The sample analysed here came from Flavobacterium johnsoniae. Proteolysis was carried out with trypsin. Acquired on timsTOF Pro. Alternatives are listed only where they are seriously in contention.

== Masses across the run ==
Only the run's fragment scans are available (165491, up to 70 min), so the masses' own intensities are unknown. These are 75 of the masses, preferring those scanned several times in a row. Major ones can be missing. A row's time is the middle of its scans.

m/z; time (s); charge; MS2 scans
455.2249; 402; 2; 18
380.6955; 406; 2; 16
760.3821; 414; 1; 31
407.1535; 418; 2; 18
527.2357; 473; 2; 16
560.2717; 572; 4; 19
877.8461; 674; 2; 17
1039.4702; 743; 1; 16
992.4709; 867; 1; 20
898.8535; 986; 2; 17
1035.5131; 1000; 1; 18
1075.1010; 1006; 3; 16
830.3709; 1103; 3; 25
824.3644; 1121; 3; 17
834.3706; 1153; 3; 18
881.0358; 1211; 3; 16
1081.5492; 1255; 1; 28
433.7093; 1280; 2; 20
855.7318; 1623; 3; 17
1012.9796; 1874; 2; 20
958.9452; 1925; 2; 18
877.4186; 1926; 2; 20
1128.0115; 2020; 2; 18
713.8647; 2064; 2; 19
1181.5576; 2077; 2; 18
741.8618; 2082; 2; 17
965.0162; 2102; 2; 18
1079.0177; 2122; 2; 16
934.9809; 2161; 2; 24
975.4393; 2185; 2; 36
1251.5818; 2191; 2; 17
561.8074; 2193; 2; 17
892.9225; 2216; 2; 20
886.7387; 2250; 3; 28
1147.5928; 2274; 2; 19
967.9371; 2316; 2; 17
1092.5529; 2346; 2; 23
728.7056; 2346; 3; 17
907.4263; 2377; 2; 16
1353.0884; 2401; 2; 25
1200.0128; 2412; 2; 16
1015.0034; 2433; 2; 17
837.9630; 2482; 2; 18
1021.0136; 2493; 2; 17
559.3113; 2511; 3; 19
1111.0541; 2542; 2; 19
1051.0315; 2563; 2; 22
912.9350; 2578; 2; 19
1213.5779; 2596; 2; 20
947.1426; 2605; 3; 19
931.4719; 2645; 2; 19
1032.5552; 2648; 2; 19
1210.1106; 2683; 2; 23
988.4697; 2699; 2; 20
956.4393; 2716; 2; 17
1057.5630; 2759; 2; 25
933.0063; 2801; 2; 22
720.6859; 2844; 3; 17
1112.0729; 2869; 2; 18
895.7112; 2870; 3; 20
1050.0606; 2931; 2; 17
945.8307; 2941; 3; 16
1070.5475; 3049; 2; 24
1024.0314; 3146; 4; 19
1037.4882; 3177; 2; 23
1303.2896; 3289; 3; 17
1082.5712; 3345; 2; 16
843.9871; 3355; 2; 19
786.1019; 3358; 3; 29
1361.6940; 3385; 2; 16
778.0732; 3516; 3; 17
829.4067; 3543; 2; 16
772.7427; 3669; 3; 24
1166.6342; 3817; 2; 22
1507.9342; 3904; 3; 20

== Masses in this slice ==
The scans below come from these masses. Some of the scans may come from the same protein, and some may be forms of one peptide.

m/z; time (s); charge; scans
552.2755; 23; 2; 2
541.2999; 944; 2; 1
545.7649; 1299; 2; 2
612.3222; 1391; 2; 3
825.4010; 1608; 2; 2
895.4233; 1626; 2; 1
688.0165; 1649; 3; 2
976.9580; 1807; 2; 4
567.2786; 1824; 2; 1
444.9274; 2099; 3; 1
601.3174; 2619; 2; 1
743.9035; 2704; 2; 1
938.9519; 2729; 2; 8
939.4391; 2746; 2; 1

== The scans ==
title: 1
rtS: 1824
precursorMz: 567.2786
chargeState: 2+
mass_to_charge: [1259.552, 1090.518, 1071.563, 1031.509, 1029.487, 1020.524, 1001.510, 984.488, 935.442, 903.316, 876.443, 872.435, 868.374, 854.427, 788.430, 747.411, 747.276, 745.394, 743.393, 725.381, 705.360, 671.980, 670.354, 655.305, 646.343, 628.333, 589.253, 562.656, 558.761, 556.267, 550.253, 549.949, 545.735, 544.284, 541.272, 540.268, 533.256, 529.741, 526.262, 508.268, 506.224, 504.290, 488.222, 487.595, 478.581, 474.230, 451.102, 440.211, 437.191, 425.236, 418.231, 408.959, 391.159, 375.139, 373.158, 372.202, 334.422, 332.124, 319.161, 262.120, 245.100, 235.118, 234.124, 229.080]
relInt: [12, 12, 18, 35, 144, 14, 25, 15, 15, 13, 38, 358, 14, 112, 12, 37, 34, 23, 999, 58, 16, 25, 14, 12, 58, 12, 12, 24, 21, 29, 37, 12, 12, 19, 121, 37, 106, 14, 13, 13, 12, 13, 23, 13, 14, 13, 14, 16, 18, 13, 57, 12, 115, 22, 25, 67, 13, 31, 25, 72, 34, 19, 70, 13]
Shortlist:
1. NFEPIDVDGK	near certain, 99%
Protein: Ribosomal protein L11 methyltransferase (prmA, A5FE47)
Explained peaks: 234.124 is a2, 262.120 is b2, 319.161 is y3, 372.202 is y7^2, 373.158 is b3-18, 391.159 is b3, 418.231 is y4, 488.222 is b4, 533.256 is y5, 540.268 is internal PIDVD, 558.761 is p-17^2, 628.333 is y6-18, 646.343 is y6, 725.381 is y7-18, 743.393 is y7, 854.427 is y8-18, 872.435 is y8, 1001.510 is y9-18

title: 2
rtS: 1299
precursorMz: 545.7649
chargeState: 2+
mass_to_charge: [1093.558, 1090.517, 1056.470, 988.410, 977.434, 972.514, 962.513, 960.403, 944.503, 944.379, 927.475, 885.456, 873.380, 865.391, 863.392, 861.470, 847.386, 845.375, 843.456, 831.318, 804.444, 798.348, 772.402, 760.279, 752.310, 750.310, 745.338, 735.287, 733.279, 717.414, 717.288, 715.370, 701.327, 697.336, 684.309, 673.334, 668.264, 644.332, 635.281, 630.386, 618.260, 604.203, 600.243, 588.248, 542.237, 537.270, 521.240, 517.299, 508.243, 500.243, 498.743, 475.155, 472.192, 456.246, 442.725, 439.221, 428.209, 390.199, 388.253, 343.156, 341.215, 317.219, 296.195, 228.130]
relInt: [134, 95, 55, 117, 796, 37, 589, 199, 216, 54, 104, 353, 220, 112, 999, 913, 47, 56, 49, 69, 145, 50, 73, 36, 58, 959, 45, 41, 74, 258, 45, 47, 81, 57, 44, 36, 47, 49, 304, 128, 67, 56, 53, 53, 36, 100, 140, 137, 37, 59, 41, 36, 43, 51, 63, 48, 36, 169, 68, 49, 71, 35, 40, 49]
Shortlist:
1. INIDNMNEK	near certain, 99%
Protein: Adhesin domain-containing protein (Fjoh_2750, A5FGA4)
Explained peaks: 228.130 is b2, 341.215 is b3, 390.199 is y3, 439.221 is b4-17, 456.246 is b4, 521.240 is y4, 618.260 is y5-17, 635.281 is y5, 673.334 is a6, 684.309 is b6-17, 701.327 is b6, 733.279 is y6-17, 750.310 is y6, 798.348 is b7-17, 845.375 is y7-18, 863.392 is y7, 960.403 is y8-17, 977.434 is y8, 1090.517 is p

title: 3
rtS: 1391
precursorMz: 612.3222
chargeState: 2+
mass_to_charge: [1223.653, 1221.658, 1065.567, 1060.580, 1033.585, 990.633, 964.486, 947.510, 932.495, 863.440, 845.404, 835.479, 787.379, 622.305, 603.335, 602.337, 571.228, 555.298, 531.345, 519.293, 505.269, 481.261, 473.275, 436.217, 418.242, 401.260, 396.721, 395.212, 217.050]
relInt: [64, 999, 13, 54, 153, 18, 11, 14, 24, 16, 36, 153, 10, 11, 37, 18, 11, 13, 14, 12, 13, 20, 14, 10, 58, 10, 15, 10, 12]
Shortlist:
1. YKAQMNDIIK	very likely, 90%
Protein: dGTPase (SAMN05444388_101412, A0A1M5GH98)
Explained peaks: 622.305 is b5, 932.495 is y8, 1060.580 is y9, 1223.653 is p

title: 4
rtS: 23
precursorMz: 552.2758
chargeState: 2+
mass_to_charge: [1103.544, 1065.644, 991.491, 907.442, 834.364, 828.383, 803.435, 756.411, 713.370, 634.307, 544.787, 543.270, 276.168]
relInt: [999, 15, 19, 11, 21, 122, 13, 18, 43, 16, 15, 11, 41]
Shortlist:
1. LRAEQDDTR	very likely, 90%
Protein: dGTPase (SAMN05444388_101412, A0A1M5GH98)
Explained peaks: 276.168 is y2, 543.270 is p-18^2, 713.370 is b6, 828.383 is b7, 834.364 is y7, 1103.544 is p

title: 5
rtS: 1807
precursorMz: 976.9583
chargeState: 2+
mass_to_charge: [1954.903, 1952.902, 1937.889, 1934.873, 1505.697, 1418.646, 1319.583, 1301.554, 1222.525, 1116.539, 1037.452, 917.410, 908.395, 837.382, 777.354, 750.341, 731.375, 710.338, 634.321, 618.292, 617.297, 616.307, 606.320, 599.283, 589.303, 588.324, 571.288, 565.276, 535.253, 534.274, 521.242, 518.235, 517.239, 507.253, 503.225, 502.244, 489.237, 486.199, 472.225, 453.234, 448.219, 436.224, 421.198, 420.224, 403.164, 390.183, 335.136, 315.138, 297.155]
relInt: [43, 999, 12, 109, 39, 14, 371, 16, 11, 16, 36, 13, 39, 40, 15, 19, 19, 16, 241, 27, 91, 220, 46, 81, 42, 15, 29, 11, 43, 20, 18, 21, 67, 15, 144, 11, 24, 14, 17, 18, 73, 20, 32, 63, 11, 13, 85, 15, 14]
Shortlist:
1. YGNISVPNAEASTDINC[Carbamidomethyl]K	near certain, 99%
Protein: Adhesin domain-containing protein (Fjoh_2750, A5FGA4)
Explained peaks: 335.136 is b3, 420.224 is a4, 448.219 is b4, 517.239 is b5-18, 534.274 is y4, 535.253 is b5, 616.307 is b6-18, 617.297 is b6-17, 634.321 is b6, 731.375 is b7, 750.341 is y6, 837.382 is y7, 1037.452 is y9, 1116.539 is b11, 1222.525 is y11, 1319.583 is y12, 1418.646 is y13, 1505.697 is y14, 1952.902 is p

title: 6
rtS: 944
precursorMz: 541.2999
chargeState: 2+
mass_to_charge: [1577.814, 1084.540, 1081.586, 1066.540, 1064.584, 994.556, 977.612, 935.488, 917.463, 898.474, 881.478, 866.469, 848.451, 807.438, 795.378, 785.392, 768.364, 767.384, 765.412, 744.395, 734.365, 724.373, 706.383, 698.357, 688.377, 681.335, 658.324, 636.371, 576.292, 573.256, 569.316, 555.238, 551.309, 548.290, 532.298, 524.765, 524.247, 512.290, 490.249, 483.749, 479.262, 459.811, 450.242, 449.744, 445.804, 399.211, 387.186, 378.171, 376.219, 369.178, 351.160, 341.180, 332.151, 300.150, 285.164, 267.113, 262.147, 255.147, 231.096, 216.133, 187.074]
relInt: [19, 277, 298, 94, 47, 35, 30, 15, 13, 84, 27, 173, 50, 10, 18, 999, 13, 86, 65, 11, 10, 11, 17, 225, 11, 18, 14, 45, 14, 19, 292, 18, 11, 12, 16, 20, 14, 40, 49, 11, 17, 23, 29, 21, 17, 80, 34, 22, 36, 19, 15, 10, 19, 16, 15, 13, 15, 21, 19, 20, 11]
Shortlist:
1. SKTEFLTQK	very likely, 90%
Protein: Hypothetical lipoprotein (Fjoh_3418, A5FEE4)
Explained peaks: 216.133 is b2, 300.150 is b3-17, 376.219 is y3, 532.298 is p-18^2, 636.371 is y5, 688.377 is b6-18, 706.383 is b6, 765.412 is y6, 807.438 is b7, 848.451 is y7-18, 866.469 is y7, 917.463 is b8-18, 935.488 is b8, 994.556 is y8, 1081.586 is p

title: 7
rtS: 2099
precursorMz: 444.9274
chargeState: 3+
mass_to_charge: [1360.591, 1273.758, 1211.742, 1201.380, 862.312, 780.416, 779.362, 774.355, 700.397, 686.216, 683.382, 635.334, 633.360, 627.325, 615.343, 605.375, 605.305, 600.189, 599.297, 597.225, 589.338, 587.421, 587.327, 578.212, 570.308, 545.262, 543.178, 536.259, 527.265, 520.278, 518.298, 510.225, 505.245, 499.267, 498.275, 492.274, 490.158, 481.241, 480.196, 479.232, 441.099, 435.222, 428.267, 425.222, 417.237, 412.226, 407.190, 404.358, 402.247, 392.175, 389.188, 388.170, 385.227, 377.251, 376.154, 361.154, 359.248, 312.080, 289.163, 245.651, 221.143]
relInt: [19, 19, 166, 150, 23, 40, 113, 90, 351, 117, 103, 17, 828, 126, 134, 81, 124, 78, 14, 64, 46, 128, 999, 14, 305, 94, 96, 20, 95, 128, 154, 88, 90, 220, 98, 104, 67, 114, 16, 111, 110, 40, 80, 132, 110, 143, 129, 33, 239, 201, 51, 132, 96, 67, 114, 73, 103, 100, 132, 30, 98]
Shortlist:
1. KYDLIIANINR	near certain, 99%
Protein: Ribosomal protein L11 methyltransferase (prmA, A5FE47)
Explained peaks: 289.163 is y2, 389.188 is b3-18, 402.247 is y3, 407.190 is b3, 499.267 is y4-17, 520.278 is b4, 570.308 is y5-17, 587.327 is y5, 615.343 is b5-18, 633.360 is b5, 683.382 is y6-17

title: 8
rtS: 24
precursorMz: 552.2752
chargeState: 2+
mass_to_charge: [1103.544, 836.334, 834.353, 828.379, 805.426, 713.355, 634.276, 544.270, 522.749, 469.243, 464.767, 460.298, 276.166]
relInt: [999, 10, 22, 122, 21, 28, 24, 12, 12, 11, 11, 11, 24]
The same precursor as scan 4 and at about the same time. Shared peaks include that scan's b6, b7, y2 and y7.
Shortlist:
1. LRAEQDDTR	near certain, 99%
Protein: dGTPase (SAMN05444388_101412, A0A1M5GH98)
Explained peaks: 276.166 is y2, 634.276 is y5, 713.355 is b6, 828.379 is b7, 834.353 is y7, 1103.544 is p

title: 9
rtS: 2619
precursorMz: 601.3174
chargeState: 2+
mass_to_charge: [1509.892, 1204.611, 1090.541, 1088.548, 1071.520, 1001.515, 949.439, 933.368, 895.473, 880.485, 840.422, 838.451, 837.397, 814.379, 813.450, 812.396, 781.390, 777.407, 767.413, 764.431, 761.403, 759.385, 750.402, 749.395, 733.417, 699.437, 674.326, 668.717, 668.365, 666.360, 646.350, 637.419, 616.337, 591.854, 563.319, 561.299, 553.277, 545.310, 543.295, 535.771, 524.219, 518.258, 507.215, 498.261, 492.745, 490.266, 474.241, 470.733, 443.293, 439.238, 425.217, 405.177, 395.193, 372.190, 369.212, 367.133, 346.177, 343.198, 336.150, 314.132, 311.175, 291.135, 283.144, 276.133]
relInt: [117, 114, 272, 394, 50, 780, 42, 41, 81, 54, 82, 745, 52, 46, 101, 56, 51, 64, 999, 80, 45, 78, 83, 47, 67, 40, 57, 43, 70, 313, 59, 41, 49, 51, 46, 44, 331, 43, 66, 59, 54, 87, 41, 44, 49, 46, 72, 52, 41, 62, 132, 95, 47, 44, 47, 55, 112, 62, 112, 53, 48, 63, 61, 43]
Shortlist:
1. ISYATLGAFMK	near certain, 99%
Protein: dGTPase (SAMN05444388_101412, A0A1M5GH98)
Explained peaks: 276.133 is internal GAF, 343.198 is internal ATLG, 346.177 is b3-18, 425.217 is y3, 492.745 is y9-17^2, 518.258 is b5-18, 535.771 is y10-18^2, 553.277 is y5, 666.360 is y6, 749.395 is y7-18, 767.413 is y7, 777.407 is b8, 838.451 is y8, 1001.515 is y9, 1071.520 is y10-17, 1088.548 is y10

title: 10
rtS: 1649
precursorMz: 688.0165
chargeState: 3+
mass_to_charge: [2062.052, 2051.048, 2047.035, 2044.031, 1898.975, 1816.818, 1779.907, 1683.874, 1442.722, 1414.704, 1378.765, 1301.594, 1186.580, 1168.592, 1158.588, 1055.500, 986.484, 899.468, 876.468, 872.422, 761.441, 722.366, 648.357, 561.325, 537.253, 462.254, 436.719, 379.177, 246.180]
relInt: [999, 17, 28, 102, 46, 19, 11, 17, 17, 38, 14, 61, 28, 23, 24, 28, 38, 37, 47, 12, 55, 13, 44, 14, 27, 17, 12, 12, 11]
Shortlist:
1. YTNIKHDNSLDISVSEVK	near certain, 99%
Protein: Adhesin domain-containing protein (Fjoh_2750, A5FGA4)
Explained peaks: 246.180 is y2, 436.719 is b7^2, 462.254 is y4, 537.253 is b9^2, 561.325 is y5, 648.357 is y6, 761.441 is y7, 872.422 is b7, 876.468 is y8, 899.468 is y16^2, 986.484 is b8, 1055.500 is b9-18, 1158.588 is a10, 1168.592 is b10-18, 1186.580 is b10, 1301.594 is b11, 1414.704 is b12, 1442.722 is y13, 1683.874 is y15, 1779.907 is y16-18, 1898.975 is y17, 2062.052 is p

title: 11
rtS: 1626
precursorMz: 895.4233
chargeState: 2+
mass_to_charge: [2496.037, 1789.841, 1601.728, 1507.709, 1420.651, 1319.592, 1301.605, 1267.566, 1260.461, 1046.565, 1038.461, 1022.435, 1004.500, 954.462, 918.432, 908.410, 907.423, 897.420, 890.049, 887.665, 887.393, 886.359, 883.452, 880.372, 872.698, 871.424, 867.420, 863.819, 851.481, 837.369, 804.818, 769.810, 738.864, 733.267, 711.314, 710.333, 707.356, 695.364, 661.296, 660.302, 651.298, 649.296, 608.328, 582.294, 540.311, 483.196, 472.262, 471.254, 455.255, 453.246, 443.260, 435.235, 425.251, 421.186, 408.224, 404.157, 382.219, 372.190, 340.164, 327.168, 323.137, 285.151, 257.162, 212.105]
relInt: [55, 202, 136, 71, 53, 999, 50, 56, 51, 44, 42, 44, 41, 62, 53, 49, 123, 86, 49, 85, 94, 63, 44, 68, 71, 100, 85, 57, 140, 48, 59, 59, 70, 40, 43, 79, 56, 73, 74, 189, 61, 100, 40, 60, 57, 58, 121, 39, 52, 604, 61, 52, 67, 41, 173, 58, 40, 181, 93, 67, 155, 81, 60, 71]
Relative to scan 5, this peptide measures about 163.07 Da lighter. The peaks in common include scan 5's y7 and y12. Shifted by that mass: that scan's b4 to 285.151 (b3 here), b5 to 372.190 (b4 here), b6 to 471.254 (b5 here).
Shortlist:
1. GNISVPNAEASTDINC[Carbamidomethyl]K	very likely, 90%
Protein: Adhesin domain-containing protein (Fjoh_2750, A5FGA4)
Explained peaks: 257.162 is a3, 285.151 is b3, 372.190 is b4, 404.157 is y3-17, 421.186 is y3, 443.260 is a5, 453.246 is b5-18, 471.254 is b5, 649.296 is y5, 651.298 is y12-18^2, 660.302 is y12^2, 837.369 is y7, 908.410 is y8, 1301.605 is y12-18, 1319.592 is y12, 1601.728 is y15-17, 1789.841 is p

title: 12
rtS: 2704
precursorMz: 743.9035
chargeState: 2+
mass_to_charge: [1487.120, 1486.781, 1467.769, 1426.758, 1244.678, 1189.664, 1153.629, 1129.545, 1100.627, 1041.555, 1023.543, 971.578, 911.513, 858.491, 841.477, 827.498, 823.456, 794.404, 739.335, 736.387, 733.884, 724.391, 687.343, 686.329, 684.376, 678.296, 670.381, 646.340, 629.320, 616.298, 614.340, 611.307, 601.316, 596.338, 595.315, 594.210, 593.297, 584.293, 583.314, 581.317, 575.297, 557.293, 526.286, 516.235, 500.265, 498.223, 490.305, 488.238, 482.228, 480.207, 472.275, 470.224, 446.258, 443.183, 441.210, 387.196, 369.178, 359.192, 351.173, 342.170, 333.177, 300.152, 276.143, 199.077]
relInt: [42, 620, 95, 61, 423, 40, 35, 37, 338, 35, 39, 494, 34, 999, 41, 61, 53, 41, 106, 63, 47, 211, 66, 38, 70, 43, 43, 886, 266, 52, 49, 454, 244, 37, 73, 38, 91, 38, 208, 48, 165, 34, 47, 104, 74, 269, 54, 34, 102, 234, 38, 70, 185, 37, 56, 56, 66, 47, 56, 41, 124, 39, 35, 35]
Shortlist:
1. ELGSEILVAELGEK	near certain, 99%
Protein: Ribosomal protein L11 methyltransferase (prmA, A5FE47)
Explained peaks: 300.152 is b3, 333.177 is y3, 369.178 is b4-18, 446.258 is y4, 488.238 is a5, 498.223 is b5-18, 516.235 is b5, 557.293 is y5-18, 575.297 is y5, 601.316 is a6, 611.307 is b6-18, 629.320 is b6, 646.340 is y6, 670.381 is y13-18^2, 724.391 is b7-18, 823.456 is b8-18, 841.477 is b8, 858.491 is y8, 971.578 is y9, 1023.543 is b10-18, 1041.555 is b10, 1100.627 is y10, 1244.678 is y12

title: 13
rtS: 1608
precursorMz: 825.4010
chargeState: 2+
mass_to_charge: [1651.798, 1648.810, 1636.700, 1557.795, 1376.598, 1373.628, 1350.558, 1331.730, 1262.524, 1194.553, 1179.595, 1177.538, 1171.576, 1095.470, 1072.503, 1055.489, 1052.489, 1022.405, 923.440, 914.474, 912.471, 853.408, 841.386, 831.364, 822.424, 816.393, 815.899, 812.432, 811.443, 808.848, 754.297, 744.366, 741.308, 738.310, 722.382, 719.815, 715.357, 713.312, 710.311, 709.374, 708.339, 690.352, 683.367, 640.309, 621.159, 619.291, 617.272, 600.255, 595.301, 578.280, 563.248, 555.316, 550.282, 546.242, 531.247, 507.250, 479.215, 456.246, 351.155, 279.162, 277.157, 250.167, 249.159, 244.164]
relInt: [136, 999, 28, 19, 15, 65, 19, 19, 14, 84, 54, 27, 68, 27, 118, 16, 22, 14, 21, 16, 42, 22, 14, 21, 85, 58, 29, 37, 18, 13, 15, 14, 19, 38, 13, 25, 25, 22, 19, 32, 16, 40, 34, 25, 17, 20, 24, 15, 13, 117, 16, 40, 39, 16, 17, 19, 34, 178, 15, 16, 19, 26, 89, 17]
Shortlist:
1. YLSDVC[Carbamidomethyl]TQQVPDPK	near certain, 99%
Protein: Hypothetical lipoprotein (Fjoh_3418, A5FEE4)
Explained peaks: 244.164 is y2, 249.159 is a2, 277.157 is b2, 456.246 is y4, 479.215 is b4, 550.282 is a5, 555.316 is y5, 578.280 is b5, 683.367 is y6, 710.311 is a6, 738.310 is b6, 811.443 is y7, 816.393 is p-18^2, 912.471 is y8, 1055.489 is y9-17, 1072.503 is y9, 1095.470 is b9, 1171.576 is y10, 1177.538 is b10-17, 1194.553 is b10, 1373.628 is y12

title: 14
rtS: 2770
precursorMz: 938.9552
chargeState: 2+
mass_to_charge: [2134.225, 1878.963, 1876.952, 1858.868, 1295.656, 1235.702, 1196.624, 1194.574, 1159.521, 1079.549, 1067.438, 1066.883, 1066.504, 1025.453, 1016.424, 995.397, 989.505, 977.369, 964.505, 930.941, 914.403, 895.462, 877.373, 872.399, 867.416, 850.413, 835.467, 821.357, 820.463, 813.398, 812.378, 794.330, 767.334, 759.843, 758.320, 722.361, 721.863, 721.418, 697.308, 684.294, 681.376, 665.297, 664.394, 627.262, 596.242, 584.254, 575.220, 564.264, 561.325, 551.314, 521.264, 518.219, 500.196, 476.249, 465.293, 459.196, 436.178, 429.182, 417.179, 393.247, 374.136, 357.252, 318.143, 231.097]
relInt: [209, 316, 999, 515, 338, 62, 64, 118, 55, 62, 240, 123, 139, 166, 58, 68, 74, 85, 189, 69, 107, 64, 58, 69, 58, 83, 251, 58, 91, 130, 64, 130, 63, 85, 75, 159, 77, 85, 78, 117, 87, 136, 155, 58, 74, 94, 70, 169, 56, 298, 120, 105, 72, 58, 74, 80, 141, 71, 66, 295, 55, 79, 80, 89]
Shortlist:
1. AFESFTETENGISAFVK	near certain, 99%
Protein: Ribosomal protein L11 methyltransferase (prmA, A5FE47)
Explained peaks: 393.247 is y3, 417.179 is b4-18, 551.314 is y5, 664.394 is y6, 665.297 is b6-18, 721.418 is y7, 721.863 is y13^2, 794.330 is b7-18, 835.467 is y8, 964.505 is y9, 1194.574 is y11, 1295.656 is y12

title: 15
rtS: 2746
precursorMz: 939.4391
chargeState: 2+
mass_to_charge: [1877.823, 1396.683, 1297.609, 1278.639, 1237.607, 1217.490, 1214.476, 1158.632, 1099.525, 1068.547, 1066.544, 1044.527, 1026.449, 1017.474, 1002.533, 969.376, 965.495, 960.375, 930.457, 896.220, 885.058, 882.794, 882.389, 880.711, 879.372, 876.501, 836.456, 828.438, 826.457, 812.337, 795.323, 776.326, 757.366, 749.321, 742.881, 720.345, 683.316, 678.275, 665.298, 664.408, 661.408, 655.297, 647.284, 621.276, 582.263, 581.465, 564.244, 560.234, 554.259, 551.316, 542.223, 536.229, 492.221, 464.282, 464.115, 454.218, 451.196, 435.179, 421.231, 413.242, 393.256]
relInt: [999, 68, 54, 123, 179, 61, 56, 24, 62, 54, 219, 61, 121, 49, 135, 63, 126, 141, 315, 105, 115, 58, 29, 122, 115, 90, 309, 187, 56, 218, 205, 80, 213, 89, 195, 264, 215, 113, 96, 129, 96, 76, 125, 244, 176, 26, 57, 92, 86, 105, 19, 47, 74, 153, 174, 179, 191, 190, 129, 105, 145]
Compared with scan 14, this peptide measures about 0.97 Da heavier. Shared peaks include that scan's y3, y5 and y6. Moved by the same mass: scan 14's y9 to 965.495.
Shortlist:
1. AFESFTETEN[Deamidated]GISAFVK	very likely, 95%
Protein: Ribosomal protein L11 methyltransferase (prmA, A5FE47)
Explained peaks: 393.256 is y3, 435.179 is b4, 464.282 is y4, 551.316 is y5, 554.259 is a5, 564.244 is b5-18, 582.263 is b5, 664.408 is y6, 665.298 is b6-18, 683.316 is b6, 757.366 is y14-17^2, 812.337 is b7, 836.456 is y8, 930.457 is p-18^2, 965.495 is y9, 1066.544 is y10, 1214.476 is b11, 1278.639 is y12-18

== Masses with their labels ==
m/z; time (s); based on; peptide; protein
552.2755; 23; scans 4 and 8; LRAEQDDTR; dGTPase (A0A1M5GH98)
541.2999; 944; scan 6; SKTEFLTQK; Hypothetical lipoprotein (A5FEE4)
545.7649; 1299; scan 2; INIDNMNEK; Adhesin domain-containing protein (A5FGA4)
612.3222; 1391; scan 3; YKAQMNDIIK; dGTPase (A0A1M5GH98)
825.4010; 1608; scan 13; YLSDVC[Carbamidomethyl]TQQVPDPK; Hypothetical lipoprotein (A5FEE4)
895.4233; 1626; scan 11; GNISVPNAEASTDINC[Carbamidomethyl]K; Adhesin domain-containing protein (A5FGA4)
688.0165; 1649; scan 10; YTNIKHDNSLDISVSEVK; Adhesin domain-containing protein (A5FGA4)
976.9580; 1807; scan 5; YGNISVPNAEASTDINC[Carbamidomethyl]K; Adhesin domain-containing protein (A5FGA4)
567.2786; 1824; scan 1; NFEPIDVDGK; prmA
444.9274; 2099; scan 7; KYDLIIANINR; prmA
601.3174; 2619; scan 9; ISYATLGAFMK; dGTPase (A0A1M5GH98)
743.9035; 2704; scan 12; ELGSEILVAELGEK; prmA
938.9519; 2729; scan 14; AFESFTETENGISAFVK; prmA
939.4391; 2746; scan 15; AFESFTETEN[Deamidated]GISAFVK; prmA

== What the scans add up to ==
- Scans 1, 7, 12, 14 and 15: 4 peptides of Ribosomal protein L11 methyltransferase (prmA, A5FE47). These scans cover residues 32-62, 103-112 and 223-233 of its 293 residues.
- Scans 2, 5, 10 and 11: 4 peptides of Adhesin domain-containing protein (Fjoh_2750, A5FGA4). These scans cover residues 137-154, 264-272 and 303-320 of its 352 residues.
- Scans 3, 4, 8 and 9: 3 peptides of dGTPase (SAMN05444388_101412, A0A1M5GH98). These scans cover residues 19-27, 180-190 and 343-352 of its 448 residues.
- Scans 6 and 13: 2 peptides of Hypothetical lipoprotein (Fjoh_3418, A5FEE4). These scans cover residues 90-103 and 124-132 of its 136 residues.